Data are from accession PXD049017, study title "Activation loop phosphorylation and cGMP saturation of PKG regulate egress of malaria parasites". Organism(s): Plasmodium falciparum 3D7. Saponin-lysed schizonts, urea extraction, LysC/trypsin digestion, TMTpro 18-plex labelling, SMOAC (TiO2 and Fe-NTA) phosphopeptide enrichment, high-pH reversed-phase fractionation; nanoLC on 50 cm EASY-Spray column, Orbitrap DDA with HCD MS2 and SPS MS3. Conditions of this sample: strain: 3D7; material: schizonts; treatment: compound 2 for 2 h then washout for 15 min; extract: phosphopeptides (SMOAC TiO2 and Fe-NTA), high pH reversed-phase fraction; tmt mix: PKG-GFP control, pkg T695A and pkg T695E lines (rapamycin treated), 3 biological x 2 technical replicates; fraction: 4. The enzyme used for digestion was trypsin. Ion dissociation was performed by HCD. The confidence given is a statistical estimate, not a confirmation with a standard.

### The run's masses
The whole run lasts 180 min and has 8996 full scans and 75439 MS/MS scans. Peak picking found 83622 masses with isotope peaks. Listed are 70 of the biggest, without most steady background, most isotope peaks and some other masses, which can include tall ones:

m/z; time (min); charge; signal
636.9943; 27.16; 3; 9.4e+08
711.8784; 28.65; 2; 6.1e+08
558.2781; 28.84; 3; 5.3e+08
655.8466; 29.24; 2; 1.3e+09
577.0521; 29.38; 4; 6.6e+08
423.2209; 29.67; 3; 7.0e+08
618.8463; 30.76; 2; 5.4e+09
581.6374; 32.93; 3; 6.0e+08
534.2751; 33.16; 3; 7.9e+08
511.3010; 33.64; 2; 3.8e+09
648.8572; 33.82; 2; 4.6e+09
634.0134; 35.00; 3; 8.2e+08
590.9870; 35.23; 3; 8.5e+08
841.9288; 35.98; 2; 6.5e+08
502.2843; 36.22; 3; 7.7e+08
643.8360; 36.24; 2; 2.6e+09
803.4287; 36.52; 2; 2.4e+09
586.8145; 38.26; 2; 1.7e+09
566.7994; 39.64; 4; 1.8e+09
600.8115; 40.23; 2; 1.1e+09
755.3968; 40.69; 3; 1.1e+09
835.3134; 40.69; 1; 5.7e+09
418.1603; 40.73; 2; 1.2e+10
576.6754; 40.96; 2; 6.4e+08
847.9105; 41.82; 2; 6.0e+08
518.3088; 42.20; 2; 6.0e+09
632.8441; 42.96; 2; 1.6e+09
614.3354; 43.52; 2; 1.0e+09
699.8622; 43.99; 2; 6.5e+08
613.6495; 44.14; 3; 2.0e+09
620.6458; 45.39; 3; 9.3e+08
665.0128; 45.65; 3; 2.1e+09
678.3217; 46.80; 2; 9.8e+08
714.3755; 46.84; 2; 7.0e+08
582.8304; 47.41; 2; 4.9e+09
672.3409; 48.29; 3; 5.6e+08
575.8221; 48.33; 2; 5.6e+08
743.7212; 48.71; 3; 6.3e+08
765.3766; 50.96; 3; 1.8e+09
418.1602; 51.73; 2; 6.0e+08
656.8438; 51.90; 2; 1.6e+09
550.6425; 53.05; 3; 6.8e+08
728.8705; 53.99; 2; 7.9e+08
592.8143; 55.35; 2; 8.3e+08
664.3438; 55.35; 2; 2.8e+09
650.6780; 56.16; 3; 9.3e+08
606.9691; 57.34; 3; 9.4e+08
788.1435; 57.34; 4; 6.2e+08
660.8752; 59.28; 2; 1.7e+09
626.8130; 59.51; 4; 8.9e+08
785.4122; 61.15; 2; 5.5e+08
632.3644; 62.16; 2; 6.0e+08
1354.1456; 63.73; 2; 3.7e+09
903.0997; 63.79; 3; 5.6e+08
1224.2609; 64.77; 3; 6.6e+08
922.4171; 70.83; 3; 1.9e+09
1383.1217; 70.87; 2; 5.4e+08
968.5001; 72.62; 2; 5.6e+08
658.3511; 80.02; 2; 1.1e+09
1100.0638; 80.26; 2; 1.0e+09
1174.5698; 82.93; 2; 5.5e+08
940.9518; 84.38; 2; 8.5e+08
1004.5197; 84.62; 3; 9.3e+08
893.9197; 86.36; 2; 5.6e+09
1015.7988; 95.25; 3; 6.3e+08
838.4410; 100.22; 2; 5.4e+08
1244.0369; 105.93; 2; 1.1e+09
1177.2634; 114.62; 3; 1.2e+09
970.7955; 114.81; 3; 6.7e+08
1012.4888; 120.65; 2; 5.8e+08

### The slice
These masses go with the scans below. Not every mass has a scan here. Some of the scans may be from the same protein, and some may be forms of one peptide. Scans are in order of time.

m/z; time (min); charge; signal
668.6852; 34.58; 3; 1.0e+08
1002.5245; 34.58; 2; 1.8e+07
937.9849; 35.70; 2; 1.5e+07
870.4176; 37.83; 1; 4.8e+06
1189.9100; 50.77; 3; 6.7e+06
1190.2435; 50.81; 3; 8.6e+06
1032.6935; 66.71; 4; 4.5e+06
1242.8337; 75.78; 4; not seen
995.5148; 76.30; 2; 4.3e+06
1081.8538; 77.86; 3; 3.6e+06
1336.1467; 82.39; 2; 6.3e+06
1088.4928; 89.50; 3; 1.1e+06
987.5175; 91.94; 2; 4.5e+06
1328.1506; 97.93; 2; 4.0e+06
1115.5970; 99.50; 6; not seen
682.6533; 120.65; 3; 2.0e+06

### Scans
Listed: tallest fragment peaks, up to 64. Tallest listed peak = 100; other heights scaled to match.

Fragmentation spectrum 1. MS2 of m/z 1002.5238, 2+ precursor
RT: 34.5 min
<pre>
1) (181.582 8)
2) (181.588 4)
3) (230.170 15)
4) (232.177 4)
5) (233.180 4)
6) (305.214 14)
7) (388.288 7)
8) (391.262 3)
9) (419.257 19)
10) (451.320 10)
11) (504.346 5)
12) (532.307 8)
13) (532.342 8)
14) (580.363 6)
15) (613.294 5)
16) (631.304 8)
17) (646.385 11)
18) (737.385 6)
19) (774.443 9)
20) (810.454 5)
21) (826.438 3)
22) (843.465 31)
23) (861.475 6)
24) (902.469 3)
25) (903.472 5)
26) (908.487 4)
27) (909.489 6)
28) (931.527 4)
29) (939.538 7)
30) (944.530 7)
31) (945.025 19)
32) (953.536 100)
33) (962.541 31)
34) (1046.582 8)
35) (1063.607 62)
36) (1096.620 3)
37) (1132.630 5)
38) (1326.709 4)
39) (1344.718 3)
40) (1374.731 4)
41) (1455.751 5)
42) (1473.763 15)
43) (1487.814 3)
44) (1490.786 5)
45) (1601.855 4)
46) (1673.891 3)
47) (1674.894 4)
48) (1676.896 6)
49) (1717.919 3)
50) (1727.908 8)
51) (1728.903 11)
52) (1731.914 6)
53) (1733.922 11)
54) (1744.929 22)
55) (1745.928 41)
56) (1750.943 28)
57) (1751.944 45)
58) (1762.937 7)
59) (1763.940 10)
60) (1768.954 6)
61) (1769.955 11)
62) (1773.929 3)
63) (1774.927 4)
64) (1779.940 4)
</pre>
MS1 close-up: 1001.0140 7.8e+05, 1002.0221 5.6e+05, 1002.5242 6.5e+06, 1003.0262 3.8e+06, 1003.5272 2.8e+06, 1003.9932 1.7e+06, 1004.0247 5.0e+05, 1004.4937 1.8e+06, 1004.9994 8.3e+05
Annotation: 451.320 y1; 580.363 y2; 810.454 y4; 1063.607 y6; 532.307 y6 2+; 419.257 b1; 532.342 b2; 646.385 b3; 774.443 b4; 1046.582 y6-NH3; 1132.630 y7-H3PO4; 1374.731 y9-H3PO4; 1487.814 y10-H3PO4; 843.465 b5-H3PO4; 1096.620 b7-H3PO4; 1326.709 b9-H3PO4; 1455.751 b10-H3PO4; 391.262 a1; 504.346 a2; 953.536 prec-H3PO4 2+; 613.294 internal PRTEE; 305.214 cleaved tag
Peptide matches: {"[TMTpro]-NLNQS[Phospho]PRTEEK[TMTpro]": "firm, 99%"}
Source protein: Uncharacterized protein (PF3D7_1237500, Q8I548)

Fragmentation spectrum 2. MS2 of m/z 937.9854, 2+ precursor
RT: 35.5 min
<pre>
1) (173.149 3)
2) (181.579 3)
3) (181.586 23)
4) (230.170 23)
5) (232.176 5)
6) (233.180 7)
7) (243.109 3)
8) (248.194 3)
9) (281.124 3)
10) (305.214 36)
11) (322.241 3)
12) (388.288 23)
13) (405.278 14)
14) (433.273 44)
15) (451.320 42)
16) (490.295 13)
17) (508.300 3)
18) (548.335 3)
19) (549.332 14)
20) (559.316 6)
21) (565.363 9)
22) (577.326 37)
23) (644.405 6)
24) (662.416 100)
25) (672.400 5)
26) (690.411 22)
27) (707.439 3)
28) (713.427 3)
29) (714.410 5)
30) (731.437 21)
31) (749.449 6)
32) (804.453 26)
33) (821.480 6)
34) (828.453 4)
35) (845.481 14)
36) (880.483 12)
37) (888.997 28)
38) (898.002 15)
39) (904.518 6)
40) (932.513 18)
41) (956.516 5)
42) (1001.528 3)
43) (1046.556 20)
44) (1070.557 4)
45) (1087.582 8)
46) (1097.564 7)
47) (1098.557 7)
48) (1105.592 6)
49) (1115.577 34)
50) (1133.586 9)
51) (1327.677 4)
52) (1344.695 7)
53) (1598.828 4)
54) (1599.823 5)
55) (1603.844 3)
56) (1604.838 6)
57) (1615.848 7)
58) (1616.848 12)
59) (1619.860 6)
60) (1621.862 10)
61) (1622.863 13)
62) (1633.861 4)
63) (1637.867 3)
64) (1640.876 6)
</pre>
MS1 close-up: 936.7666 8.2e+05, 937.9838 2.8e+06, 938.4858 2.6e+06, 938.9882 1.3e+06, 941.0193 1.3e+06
Annotation: 451.320 y1; 565.363 y2; 662.416 y3; 433.273 b1; 490.295 b2; 577.326 b3; 690.411 b4; 804.453 b5; 932.513 b6; 1046.556 b7; 548.335 y2-NH3; 644.405 y3-H2O; 731.437 y4-H3PO4; 845.481 y5-H3PO4; 1087.582 y7-H3PO4; 559.316 b3-H2O; 672.400 b4-H2O; 1115.577 b8-H3PO4; 405.278 a1; 549.332 a3; 904.518 a6; 888.997 prec-H3PO4 2+; 243.109 internal NQ; 305.214 cleaved tag
Peptide matches: {"[TMTpro]-QGSINQNS[Phospho]PNK[TMTpro]": "firm, 99%"}
Source protein: Uncharacterized protein (PF3D7_1237500, Q8I548)

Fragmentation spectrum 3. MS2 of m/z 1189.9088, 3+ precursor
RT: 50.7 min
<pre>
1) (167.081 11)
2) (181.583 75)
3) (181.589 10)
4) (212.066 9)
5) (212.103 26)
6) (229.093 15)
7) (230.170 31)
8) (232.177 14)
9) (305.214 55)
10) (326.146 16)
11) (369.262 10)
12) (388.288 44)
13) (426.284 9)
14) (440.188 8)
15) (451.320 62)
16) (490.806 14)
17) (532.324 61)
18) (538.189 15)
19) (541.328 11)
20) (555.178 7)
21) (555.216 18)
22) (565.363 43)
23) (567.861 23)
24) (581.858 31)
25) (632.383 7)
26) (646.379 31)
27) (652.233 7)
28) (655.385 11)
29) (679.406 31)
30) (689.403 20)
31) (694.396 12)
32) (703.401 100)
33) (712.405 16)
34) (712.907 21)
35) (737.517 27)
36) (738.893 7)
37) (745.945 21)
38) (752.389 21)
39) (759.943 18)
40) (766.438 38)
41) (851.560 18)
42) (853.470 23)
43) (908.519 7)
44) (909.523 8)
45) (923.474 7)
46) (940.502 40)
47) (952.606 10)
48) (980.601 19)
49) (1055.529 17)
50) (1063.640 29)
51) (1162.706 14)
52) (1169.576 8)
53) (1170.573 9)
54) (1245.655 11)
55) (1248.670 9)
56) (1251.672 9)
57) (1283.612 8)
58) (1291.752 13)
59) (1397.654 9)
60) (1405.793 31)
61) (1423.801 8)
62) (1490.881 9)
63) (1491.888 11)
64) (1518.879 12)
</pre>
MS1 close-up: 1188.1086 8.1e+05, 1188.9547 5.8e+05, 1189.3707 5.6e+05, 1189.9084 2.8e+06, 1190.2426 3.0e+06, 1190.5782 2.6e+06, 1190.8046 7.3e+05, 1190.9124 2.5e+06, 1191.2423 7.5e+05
Annotation: 451.320 y1; 565.363 y2; 679.406 y3; 766.438 y4; 853.470 y5; 940.502 y6; 1055.529 y7; 1169.576 y8; 1283.612 y9; 1397.654 y10; 737.517 b1; 369.262 b1 2+; 851.560 b2; 426.284 b2 2+; 980.601 b3; 490.806 b3 2+; 752.389 b7 2+; 923.474 y6-NH3; 1063.640 b4-H3PO4; 532.324 b4-H3PO4 2+; 1162.706 b5-H3PO4; 581.858 b5-H3PO4 2+; 1291.752 b6-H3PO4; 646.379 b6-H3PO4 2+; 1405.793 b7-H3PO4; 703.401 b7-H3PO4 2+; 1518.879 b8-H3PO4; 759.943 b8-H3PO4 2+; 952.606 a3; 212.103 internal PN; 229.093 internal NN; 326.146 internal PNN; 440.188 internal PNNN; 555.216 internal PNNND; 305.214 cleaved tag; 1170.573 y8 isotope
Peptide matches: {"[TMTpro]-K[TMTpro]NET[Phospho]VENIPNNNDNNNDSSSNNK[TMTpro]": "firm, 99%"}
Source protein: Uncharacterized protein (PF3D7_1237500, Q8I548)

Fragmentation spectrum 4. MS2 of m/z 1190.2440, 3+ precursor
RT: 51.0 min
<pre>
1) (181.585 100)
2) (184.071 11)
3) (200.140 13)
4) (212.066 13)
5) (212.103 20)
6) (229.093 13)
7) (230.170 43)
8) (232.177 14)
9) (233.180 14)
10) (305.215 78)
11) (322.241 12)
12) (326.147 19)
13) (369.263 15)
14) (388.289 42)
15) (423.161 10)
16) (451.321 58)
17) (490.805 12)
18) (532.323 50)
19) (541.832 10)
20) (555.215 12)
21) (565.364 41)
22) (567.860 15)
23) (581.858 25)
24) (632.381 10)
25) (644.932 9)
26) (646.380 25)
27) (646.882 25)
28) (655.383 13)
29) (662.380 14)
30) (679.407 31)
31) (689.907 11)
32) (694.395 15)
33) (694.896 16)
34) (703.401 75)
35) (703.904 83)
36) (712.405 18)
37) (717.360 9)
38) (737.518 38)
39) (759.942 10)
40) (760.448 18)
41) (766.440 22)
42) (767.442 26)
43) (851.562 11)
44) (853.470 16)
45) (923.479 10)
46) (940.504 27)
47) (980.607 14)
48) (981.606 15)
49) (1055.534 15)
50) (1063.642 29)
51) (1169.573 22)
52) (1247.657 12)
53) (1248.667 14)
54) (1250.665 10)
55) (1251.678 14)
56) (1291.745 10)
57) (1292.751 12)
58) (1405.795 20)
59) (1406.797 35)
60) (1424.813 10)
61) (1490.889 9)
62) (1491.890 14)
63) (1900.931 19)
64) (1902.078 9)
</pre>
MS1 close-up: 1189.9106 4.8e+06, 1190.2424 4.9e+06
Annotation: 451.321 y1; 565.364 y2; 679.407 y3; 766.440 y4; 853.470 y5; 940.504 y6; 1055.534 y7; 1169.573 y8; 737.518 b1; 369.263 b1 2+; 851.562 b2; 980.607 b3; 490.805 b3 2+; 662.380 y3-NH3; 923.479 y6-NH3; 1063.642 b4-H3PO4; 532.323 b4-H3PO4 2+; 581.858 b5-H3PO4 2+; 1291.745 b6-H3PO4; 646.380 b6-H3PO4 2+; 1405.795 b7-H3PO4; 703.401 b7-H3PO4 2+; 759.942 b8-H3PO4 2+; 212.103 internal PN; 229.093 internal NN; 326.147 internal PNN; 555.215 internal PNNND; 305.215 cleaved tag; 646.882 b6-H3PO4 2+ isotope; 703.904 b7-H3PO4 2+ isotope; 760.448 b8-H3PO4 2+ isotope; 767.442 y4 isotope; 981.606 b3 isotope; 1292.751 b6-H3PO4 isotope; 1406.797 b7-H3PO4 isotope
Peptide matches: {"[TMTpro]-K[TMTpro]NET[Phospho]VENIPNNNDNNNDSSSNNK[TMTpro] at M+1": "good, 85%"}
Source protein: Uncharacterized protein (PF3D7_1237500, Q8I548)

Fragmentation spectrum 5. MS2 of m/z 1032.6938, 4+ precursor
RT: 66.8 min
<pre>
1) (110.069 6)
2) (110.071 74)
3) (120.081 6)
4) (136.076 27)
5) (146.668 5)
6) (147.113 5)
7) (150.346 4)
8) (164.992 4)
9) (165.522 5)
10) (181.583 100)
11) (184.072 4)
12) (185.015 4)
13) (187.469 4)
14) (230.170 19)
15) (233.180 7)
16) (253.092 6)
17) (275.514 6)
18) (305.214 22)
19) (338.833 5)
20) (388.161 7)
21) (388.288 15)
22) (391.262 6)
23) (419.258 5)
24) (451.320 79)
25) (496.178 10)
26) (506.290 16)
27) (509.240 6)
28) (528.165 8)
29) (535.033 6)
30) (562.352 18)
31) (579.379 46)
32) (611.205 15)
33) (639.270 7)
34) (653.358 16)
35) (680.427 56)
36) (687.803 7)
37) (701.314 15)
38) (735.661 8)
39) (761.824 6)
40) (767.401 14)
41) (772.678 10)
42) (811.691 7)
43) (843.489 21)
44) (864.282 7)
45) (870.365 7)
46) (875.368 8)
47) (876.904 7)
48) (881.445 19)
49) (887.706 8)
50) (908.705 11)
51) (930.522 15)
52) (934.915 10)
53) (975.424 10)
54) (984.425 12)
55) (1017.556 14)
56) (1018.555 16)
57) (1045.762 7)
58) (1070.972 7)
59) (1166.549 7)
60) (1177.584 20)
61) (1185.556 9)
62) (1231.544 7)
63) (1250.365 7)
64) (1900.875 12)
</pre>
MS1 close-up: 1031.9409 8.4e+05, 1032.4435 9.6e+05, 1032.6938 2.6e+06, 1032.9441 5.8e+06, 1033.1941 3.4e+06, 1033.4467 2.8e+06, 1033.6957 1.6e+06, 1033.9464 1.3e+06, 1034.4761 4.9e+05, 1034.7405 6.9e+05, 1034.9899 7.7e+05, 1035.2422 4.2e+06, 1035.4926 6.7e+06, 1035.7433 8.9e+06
Annotation: 451.320 y1; 579.379 y2; 680.427 y3; 843.489 y4; 930.522 y5; 1017.556 y6; 1177.584 y7; 1900.875 y13; 419.258 b1; 506.290 b2; 653.358 b3; 767.401 b4; 881.445 b5; 562.352 y2-NH3; 1166.549 b8-H3PO4; 391.262 a1; 253.092 internal DH; 388.161 internal SYH; 496.178 internal HEND; 110.071 imm(H); 120.081 imm(F); 136.076 imm(Y); 305.214 cleaved tag; 1018.555 y6 isotope
Peptide matches: {"[TMTpro]-NSFNNTS[Phospho]DHDM[Oxidation]NSLSYHENDDIC[Carbamidomethyl]SSYTQK[TMTpro]": "tentative, 45%", "[TMTpro]-NSFNNT[Phospho]SDHDM[Oxidation]NSLSYHENDDIC[Carbamidomethyl]SSYTQK[TMTpro]": "speculative, 25%", "[TMTpro]-NSFNNTSDHDM[Oxidation]NS[Phospho]LSYHENDDIC[Carbamidomethyl]SSYTQK[TMTpro]": "speculative, 10%", "[TMTpro]-NSFNNTSDHDM[Oxidation]NSLS[Phospho]YHENDDIC[Carbamidomethyl]SSYTQK[TMTpro]": "speculative, 10%"}
The fragments leave the site open.
Source protein: Uncharacterized protein (PF3D7_1237500, Q8I548)

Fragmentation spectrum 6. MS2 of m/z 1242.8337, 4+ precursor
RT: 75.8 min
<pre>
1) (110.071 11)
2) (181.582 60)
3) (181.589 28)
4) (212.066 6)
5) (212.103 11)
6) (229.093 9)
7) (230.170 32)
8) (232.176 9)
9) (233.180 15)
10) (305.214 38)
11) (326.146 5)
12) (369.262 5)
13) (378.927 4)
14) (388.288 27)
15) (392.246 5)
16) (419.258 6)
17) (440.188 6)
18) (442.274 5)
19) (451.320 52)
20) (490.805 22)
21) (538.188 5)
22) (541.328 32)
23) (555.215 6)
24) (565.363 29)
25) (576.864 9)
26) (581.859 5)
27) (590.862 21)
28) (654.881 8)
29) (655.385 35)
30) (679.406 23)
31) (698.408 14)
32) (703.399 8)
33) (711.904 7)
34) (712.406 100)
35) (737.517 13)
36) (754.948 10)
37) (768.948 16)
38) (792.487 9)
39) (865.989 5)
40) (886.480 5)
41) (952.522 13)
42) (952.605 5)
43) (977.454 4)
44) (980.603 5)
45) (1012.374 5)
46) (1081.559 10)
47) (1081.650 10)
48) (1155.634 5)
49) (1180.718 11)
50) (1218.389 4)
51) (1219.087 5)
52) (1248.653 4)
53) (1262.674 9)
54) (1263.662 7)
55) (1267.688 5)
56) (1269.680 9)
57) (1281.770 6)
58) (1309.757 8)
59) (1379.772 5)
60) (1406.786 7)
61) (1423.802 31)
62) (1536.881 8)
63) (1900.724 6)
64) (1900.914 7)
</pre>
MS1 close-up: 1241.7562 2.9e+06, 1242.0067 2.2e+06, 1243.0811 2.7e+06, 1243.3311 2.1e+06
Annotation: 451.320 y1; 565.363 y2; 679.406 y3; 792.487 y4; 952.522 y5; 1081.559 y6; 886.480 y9 2+; 737.517 b1; 369.262 b1 2+; 980.603 b3; 490.805 b3 2+; 1081.650 b4; 541.328 b4 2+; 1180.718 b5; 590.862 b5 2+; 1309.757 b6; 655.385 b6 2+; 1423.802 b7; 712.406 b7 2+; 1536.881 b8; 768.948 b8 2+; 581.859 b5-H2O 2+; 1406.786 b7-NH3; 703.399 b7-H2O 2+; 865.989 b10-NH3 2+; 952.605 a3; 1281.770 a6; 212.103 internal PN; 229.093 internal NN; 326.146 internal PNN; 440.188 internal PNNN; 555.215 internal PNNND; 305.214 cleaved tag
Peptide matches: {"[TMTpro]-K[TMTpro]NETVENIPNNNDNNNDS[Phospho]S[Phospho]SNNK[TMTpro]EEEC[Carbamidomethyl]LNNK[TMTpro]": "speculative, 30%", "[TMTpro]-K[TMTpro]NETVENIPNNNDNNNDS[Phospho]SS[Phospho]NNK[TMTpro]EEEC[Carbamidomethyl]LNNK[TMTpro]": "speculative, 30%", "[TMTpro]-K[TMTpro]NETVENIPNNNDNNNDSS[Phospho]S[Phospho]NNK[TMTpro]EEEC[Carbamidomethyl]LNNK[TMTpro]": "speculative, 30%"}
The fragments leave the site open.
Source protein: Uncharacterized protein (PF3D7_1237500, Q8I548)

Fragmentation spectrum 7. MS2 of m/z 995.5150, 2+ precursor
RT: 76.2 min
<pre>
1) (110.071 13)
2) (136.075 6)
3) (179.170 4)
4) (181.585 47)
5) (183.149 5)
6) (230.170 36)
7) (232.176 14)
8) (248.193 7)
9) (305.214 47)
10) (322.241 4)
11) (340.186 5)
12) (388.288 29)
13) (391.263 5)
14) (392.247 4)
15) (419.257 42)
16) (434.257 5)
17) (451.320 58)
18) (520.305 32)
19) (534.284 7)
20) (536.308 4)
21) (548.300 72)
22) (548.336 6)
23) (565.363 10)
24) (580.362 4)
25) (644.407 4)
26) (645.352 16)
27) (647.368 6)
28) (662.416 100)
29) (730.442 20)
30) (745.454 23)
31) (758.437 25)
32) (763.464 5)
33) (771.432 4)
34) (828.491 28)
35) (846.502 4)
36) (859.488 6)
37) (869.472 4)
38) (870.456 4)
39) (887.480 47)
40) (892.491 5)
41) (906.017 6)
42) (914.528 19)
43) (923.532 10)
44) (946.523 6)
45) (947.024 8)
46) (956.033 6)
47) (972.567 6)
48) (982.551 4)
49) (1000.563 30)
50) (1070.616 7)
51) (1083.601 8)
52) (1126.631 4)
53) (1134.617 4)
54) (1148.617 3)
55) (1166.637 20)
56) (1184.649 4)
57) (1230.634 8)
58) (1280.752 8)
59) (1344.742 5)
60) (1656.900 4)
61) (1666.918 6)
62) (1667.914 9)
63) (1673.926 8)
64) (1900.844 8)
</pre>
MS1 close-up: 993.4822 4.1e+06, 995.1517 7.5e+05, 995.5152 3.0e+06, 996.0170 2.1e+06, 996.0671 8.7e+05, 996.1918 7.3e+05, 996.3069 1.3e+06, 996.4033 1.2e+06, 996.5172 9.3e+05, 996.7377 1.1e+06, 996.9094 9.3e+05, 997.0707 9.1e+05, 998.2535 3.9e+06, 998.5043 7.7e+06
Annotation: 451.320 y1; 565.363 y2; 662.416 y3; 419.257 b1; 548.300 b2; 645.352 b3; 758.437 b4; 887.480 b5; 1000.563 b6; 548.336 y2-NH3; 644.407 y3-H2O; 745.454 y4-H3PO4; 892.491 y5-H3PO4; 1134.617 y7-H3PO4; 1344.742 y9-H3PO4; 869.472 b5-H2O; 870.456 b5-NH3; 982.551 b6-H2O; 1083.601 b7-CH4SO; 1230.634 b8-H3PO4; 391.263 a1; 520.305 a2; 730.442 a4; 859.488 a5; 972.567 a6; 946.523 prec-H3PO4 2+; 340.186 internal EPI; 305.214 cleaved tag; 947.024 prec-H3PO4 2+ isotope
Peptide matches: {"[TMTpro]-NEPIELM[Oxidation]T[Phospho]PNK[TMTpro]": "firm, 99%"}
Source protein: Uncharacterized protein (PF3D7_1237500, Q8I548)

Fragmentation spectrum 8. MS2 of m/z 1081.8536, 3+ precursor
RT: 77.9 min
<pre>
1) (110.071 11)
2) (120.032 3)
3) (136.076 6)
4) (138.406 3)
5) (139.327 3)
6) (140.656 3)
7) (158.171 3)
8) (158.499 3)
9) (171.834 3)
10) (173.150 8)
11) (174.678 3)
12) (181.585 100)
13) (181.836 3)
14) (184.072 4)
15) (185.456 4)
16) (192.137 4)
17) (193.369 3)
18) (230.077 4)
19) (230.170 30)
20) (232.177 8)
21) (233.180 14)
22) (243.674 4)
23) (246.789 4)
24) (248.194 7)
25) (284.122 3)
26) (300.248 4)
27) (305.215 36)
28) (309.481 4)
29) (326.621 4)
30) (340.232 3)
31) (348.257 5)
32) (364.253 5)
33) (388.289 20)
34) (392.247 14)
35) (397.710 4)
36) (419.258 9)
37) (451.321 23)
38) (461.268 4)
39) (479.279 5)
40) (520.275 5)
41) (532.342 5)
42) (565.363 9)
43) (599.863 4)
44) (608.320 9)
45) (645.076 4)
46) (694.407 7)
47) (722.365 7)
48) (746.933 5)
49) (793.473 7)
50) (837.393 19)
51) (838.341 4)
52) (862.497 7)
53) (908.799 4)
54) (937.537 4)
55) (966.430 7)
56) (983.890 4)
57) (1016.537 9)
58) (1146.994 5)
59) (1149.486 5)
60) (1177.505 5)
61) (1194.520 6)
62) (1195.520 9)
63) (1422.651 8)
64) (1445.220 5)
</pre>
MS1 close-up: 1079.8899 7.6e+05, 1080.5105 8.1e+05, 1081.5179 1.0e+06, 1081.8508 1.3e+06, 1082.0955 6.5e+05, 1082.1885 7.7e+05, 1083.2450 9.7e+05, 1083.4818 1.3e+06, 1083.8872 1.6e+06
Annotation: 451.321 y1; 565.363 y2; 694.407 y3; 793.473 y4; 392.247 b1; 479.279 b2; 608.320 b3; 722.365 b4; 837.393 b5; 966.430 b6; 1194.520 b8; 862.497 y5-H3PO4; 461.268 b2-H2O; 1177.505 b8-NH3; 364.253 a1; 136.076 imm(Y); 305.215 cleaved tag; 1195.520 b8 isotope
Peptide matches: {"[TMTpro]-SSENDENNLNVS[Phospho]YK[TMTpro]S[Phospho]VENK[TMTpro] at M+1": "fair, 70%", "[TMTpro]-SSENDENNLNVSY[Phospho]K[TMTpro]S[Phospho]VENK[TMTpro] at M+1": "speculative, 25%"}
The fragments leave the site open.
Source protein: Uncharacterized protein (PF3D7_1237500, Q8I548)

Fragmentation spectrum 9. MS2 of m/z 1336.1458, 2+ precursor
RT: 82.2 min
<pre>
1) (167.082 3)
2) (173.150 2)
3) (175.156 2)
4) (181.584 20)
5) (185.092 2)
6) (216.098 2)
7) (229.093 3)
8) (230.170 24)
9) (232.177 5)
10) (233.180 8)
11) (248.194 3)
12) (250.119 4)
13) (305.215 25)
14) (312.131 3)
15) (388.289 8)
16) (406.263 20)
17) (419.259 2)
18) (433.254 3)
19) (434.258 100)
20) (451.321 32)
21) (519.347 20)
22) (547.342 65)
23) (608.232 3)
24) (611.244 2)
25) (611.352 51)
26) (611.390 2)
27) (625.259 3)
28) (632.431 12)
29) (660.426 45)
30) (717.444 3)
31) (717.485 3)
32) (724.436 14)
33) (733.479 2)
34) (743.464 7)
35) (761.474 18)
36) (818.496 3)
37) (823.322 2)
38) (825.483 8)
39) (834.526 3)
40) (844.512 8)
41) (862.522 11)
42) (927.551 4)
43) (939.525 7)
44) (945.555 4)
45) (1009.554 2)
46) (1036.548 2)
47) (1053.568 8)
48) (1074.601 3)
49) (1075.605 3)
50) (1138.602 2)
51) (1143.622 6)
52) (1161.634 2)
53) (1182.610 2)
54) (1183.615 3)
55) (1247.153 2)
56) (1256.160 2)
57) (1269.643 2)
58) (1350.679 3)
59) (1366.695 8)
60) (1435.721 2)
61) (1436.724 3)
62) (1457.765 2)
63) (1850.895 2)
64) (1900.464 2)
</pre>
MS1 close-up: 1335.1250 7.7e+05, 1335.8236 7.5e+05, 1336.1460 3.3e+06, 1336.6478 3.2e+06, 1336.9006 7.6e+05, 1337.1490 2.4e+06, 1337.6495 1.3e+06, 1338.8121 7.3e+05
Annotation: 451.321 y1; 611.352 y2; 724.436 y3; 825.483 y4; 939.525 y5; 1053.568 y6; 1182.610 y7; 1269.643 y8; 1366.695 y9; 434.258 b1; 547.342 b2; 660.426 b3; 761.474 b4; 862.522 b5; 1009.554 b6; 1138.602 b7; 1036.548 y6-NH3; 1435.721 y10-H3PO4; 743.464 b4-H2O; 844.512 b5-H2O; 945.555 b6-CH4SO; 1074.601 b7-CH4SO; 406.263 a1; 519.347 a2; 632.431 a3; 733.479 a4; 834.526 a5; 167.082 internal PS-H2O; 185.092 internal PS; 216.098 internal NT; 229.093 internal NN; 305.215 cleaved tag; 1075.605 b7-CH4SO isotope; 1436.724 y10-H3PO4 isotope
Peptide matches: {"[TMTpro]-EIITTM[Oxidation]ES[Phospho]PSENNTIC[Carbamidomethyl]K[TMTpro]": "firm, 99%"}
Source protein: Uncharacterized protein (PF3D7_1237500, Q8I548)

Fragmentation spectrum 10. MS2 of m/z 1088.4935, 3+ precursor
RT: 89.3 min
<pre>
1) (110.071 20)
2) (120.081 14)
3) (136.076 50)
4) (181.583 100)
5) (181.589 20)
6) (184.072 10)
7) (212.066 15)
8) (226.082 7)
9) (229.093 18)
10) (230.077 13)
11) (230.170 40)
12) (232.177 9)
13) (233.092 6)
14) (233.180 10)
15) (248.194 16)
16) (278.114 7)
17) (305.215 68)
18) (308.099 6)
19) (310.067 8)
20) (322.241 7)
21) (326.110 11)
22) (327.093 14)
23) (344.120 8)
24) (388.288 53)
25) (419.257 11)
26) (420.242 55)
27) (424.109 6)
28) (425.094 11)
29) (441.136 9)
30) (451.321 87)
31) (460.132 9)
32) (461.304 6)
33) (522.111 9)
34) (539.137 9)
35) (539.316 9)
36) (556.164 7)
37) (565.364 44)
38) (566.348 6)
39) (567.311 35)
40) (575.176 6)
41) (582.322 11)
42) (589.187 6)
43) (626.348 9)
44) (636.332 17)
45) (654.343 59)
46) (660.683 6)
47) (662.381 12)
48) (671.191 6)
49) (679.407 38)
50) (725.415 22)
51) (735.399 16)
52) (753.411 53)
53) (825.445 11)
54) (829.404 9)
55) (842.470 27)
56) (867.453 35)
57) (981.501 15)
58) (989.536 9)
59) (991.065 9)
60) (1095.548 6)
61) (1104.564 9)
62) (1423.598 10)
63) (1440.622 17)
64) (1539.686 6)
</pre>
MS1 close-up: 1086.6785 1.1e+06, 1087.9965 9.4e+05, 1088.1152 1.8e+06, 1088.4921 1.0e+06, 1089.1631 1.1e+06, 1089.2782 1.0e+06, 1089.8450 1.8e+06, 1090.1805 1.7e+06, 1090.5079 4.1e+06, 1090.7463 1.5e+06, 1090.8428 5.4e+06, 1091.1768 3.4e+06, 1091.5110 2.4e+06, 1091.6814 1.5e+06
Annotation: 451.321 y1; 565.364 y2; 679.407 y3; 842.470 y4; 989.536 y5; 1104.564 y6; 420.242 b1; 567.311 b2; 654.343 b3; 753.411 b4; 867.453 b5; 981.501 b6; 1095.548 b7; 1440.622 b10; 1539.686 b11; 662.381 y3-NH3; 825.445 y4-NH3; 636.332 b3-H2O; 735.399 b4-H2O; 1423.598 b10-NH3; 539.316 a2; 626.348 a3; 725.415 a4; 229.093 internal NN; 230.077 internal ND; 278.114 internal YN; 344.120 internal NND; 460.132 internal NDDD; 120.081 imm(F); 136.076 imm(Y); 305.215 cleaved tag
Peptide matches: {"[TMTpro]-DFSVNNNDDDVYNNNDDFYNNK[TMTpro]": "firm, 99%"}
Source protein: Uncharacterized protein (PF3D7_1237500, Q8I548)

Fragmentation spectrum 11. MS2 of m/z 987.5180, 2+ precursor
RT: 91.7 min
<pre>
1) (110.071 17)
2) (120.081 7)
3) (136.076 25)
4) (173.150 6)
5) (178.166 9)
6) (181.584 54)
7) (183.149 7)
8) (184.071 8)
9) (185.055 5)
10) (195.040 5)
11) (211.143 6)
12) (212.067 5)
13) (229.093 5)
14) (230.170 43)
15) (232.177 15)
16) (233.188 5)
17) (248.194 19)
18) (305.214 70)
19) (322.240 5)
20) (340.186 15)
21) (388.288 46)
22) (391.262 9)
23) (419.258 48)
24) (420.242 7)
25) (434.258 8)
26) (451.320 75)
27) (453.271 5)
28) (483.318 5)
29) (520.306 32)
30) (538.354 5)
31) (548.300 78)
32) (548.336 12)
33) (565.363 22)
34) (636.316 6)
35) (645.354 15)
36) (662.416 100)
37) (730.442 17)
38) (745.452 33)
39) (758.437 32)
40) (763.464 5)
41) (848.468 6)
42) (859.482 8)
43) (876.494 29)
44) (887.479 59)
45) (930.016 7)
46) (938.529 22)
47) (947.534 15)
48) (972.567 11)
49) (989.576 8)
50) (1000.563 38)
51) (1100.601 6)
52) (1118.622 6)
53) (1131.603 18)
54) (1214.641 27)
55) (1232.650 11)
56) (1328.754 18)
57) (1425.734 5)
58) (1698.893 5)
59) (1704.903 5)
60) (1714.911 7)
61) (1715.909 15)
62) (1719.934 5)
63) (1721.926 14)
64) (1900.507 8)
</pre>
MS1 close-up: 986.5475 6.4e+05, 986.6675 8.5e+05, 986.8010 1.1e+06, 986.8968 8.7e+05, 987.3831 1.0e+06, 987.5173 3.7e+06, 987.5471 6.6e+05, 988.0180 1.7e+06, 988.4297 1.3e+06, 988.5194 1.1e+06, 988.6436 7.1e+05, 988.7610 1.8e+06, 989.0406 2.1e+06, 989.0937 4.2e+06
Against scan 7, this peptide measures about 15.99 Da lighter. Shared peaks include that scan's b2, b3, b4, b5, b6, y1, y2 and y3.
Annotation: 451.320 y1; 565.363 y2; 662.416 y3; 419.258 b1; 548.300 b2; 645.354 b3; 758.437 b4; 887.479 b5; 1000.563 b6; 1131.603 b7; 548.336 y2-NH3; 745.452 y4-H3PO4; 876.494 y5-H3PO4; 989.576 y6-H3PO4; 1118.622 y7-H3PO4; 1328.754 y9-H3PO4; 1214.641 b8-H3PO4; 1425.734 b10-H3PO4; 391.262 a1; 520.306 a2; 730.442 a4; 859.482 a5; 972.567 a6; 938.529 prec-H3PO4 2+; 183.149 internal PI-CO; 211.143 internal PI; 340.186 internal EPI; 453.271 internal PIEL; 305.214 cleaved tag
Peptide matches: {"[TMTpro]-NEPIELMT[Phospho]PNK[TMTpro]": "firm, 99%"}
Source protein: Uncharacterized protein (PF3D7_1237500, Q8I548)

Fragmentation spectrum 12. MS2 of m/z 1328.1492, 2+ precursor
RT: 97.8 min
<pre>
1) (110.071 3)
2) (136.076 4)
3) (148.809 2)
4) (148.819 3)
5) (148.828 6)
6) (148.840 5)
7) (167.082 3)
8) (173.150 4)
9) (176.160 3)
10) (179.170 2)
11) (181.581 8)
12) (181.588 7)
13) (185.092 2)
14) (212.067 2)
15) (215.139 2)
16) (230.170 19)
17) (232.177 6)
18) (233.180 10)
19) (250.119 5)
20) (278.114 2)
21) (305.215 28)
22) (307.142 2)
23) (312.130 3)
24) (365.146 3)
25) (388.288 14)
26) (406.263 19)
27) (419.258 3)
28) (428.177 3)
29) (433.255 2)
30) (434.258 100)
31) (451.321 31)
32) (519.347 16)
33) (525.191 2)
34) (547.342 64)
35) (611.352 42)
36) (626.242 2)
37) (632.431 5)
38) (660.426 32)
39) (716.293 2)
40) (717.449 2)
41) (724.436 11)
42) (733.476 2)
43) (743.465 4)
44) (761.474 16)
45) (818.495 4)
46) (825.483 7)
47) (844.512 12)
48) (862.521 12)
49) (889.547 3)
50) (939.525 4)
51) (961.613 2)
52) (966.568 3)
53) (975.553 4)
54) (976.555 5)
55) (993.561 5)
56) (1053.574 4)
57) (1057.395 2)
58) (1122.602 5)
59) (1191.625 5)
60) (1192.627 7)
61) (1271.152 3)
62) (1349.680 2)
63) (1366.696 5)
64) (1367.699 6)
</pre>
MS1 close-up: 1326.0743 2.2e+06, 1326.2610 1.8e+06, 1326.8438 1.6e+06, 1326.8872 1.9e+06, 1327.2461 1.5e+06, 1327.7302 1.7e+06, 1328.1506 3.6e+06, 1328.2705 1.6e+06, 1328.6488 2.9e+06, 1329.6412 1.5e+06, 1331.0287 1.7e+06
Compared with scan 9, this peptide measures about 15.99 Da lighter. The peaks in common include scan 9's b5, y1, y2, y3, y4, y5, y6 and y9. Shifted by that mass: that scan's b6 to 993.561, b7 to 1122.602.
Annotation: 451.321 y1; 611.352 y2; 724.436 y3; 825.483 y4; 939.525 y5; 1053.574 y6; 1366.696 y9; 434.258 b1; 547.342 b2; 660.426 b3; 761.474 b4; 862.521 b5; 993.561 b6; 1122.602 b7; 1349.680 y9-NH3; 743.465 b4-H2O; 844.512 b5-H2O; 975.553 b6-H2O; 1191.625 b8-H3PO4; 406.263 a1; 519.347 a2; 632.431 a3; 733.476 a4; 167.082 internal PS-H2O; 185.092 internal PS; 215.139 internal IT; 428.177 internal PSEN; 305.215 cleaved tag; 976.555 b6-H2O isotope; 1192.627 b8-H3PO4 isotope; 1367.699 y9 isotope
Peptide matches: {"[TMTpro]-EIITTMES[Phospho]PSENNTIC[Carbamidomethyl]K[TMTpro]": "firm, 99%"}
Source protein: Uncharacterized protein (PF3D7_1237500, Q8I548)

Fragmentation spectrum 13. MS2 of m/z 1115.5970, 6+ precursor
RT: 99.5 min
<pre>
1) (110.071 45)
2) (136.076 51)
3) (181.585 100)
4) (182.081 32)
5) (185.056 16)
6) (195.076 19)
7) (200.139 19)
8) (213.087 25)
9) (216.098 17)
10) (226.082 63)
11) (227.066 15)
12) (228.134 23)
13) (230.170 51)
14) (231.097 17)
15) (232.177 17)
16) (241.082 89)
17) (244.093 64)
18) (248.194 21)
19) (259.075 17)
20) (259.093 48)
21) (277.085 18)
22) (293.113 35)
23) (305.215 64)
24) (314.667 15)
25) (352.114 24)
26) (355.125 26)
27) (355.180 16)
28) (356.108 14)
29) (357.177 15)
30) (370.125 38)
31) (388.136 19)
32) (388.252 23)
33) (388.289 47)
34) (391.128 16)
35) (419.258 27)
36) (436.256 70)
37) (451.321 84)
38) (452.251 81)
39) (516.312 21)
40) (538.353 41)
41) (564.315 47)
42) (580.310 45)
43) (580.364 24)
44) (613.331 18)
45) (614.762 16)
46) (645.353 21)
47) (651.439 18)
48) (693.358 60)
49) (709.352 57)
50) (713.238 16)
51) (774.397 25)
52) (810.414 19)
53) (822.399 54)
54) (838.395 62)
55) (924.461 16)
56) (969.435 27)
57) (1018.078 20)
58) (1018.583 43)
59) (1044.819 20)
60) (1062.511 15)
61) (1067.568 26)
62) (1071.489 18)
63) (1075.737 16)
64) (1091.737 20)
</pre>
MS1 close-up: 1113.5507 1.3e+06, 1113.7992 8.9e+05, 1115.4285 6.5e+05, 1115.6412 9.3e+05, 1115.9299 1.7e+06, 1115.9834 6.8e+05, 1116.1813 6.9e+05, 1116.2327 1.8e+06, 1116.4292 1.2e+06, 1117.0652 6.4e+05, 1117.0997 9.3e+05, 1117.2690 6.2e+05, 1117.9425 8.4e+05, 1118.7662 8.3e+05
Annotation: no ion series assigned
Peptide matches: unknown

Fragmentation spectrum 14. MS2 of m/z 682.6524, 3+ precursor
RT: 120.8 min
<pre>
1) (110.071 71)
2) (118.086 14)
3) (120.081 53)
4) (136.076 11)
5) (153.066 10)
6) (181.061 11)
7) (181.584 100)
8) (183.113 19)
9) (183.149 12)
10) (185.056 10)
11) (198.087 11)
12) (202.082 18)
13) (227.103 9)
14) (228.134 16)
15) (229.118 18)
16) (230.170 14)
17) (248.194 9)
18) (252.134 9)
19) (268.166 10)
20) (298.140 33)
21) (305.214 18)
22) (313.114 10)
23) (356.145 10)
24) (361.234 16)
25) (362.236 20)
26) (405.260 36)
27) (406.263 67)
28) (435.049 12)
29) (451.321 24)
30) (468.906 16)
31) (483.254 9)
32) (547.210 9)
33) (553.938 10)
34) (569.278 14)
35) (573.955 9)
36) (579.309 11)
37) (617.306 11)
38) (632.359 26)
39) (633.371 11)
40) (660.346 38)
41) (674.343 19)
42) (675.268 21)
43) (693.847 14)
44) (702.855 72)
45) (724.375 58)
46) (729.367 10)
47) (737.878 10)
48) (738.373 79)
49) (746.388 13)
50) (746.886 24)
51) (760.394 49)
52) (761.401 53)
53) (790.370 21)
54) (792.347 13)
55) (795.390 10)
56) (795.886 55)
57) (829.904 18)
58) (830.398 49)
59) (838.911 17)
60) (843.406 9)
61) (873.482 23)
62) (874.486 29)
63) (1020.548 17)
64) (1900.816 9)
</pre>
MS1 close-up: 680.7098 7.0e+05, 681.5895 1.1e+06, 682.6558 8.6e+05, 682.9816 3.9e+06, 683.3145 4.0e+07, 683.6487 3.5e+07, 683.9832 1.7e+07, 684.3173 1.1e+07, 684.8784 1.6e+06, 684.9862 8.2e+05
Annotation: no ion series assigned
Peptide matches: no peptide assigned

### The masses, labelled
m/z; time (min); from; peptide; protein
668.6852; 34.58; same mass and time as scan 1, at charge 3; [TMTpro]-NLNQS[Phospho]PRTEEK[TMTpro]; Uncharacterized protein (Q8I548)
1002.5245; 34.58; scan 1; [TMTpro]-NLNQS[Phospho]PRTEEK[TMTpro]; Uncharacterized protein (Q8I548)
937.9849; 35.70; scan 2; [TMTpro]-QGSINQNS[Phospho]PNK[TMTpro]; Uncharacterized protein (Q8I548)
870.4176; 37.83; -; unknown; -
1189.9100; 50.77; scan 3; [TMTpro]-K[TMTpro]NET[Phospho]VENIPNNNDNNNDSSSNNK[TMTpro]; Uncharacterized protein (Q8I548)
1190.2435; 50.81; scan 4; [TMTpro]-K[TMTpro]NET[Phospho]VENIPNNNDNNNDSSSNNK[TMTpro] at M+1; Uncharacterized protein (Q8I548)
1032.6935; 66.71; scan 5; [TMTpro]-NSFNNTS[Phospho]DHDM[Oxidation]NSLSYHENDDIC[Carbamidomethyl]SSYTQK[TMTpro] (site uncertain); Uncharacterized protein (Q8I548)
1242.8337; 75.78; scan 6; [TMTpro]-K[TMTpro]NETVENIPNNNDNNNDS[Phospho]S[Phospho]SNNK[TMTpro]EEEC[Carbamidomethyl]LNNK[TMTpro] (site uncertain); Uncharacterized protein (Q8I548)
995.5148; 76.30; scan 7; [TMTpro]-NEPIELM[Oxidation]T[Phospho]PNK[TMTpro]; Uncharacterized protein (Q8I548)
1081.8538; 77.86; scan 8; [TMTpro]-SSENDENNLNVS[Phospho]YK[TMTpro]S[Phospho]VENK[TMTpro] at M+1 (site uncertain); Uncharacterized protein (Q8I548)
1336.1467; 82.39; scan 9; [TMTpro]-EIITTM[Oxidation]ES[Phospho]PSENNTIC[Carbamidomethyl]K[TMTpro]; Uncharacterized protein (Q8I548)
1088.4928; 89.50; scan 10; [TMTpro]-DFSVNNNDDDVYNNNDDFYNNK[TMTpro]; Uncharacterized protein (Q8I548)
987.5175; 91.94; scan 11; [TMTpro]-NEPIELMT[Phospho]PNK[TMTpro]; Uncharacterized protein (Q8I548)
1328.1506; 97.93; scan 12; [TMTpro]-EIITTMES[Phospho]PSENNTIC[Carbamidomethyl]K[TMTpro]; Uncharacterized protein (Q8I548)
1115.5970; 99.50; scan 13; unknown; -
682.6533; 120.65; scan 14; unknown; -

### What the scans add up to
- Scans 1, 2, 3, 4, 5, 6, 7, 8, 9, 10, 11 and 12: 9 peptides of Uncharacterized protein (PF3D7_1237500, Q8I548). These scans cover residues 160-170, 647-665, 774-790, 939-969, 1029-1039, 1320-1330, 1531-1552 and 1557-1585 of its 1681 residues.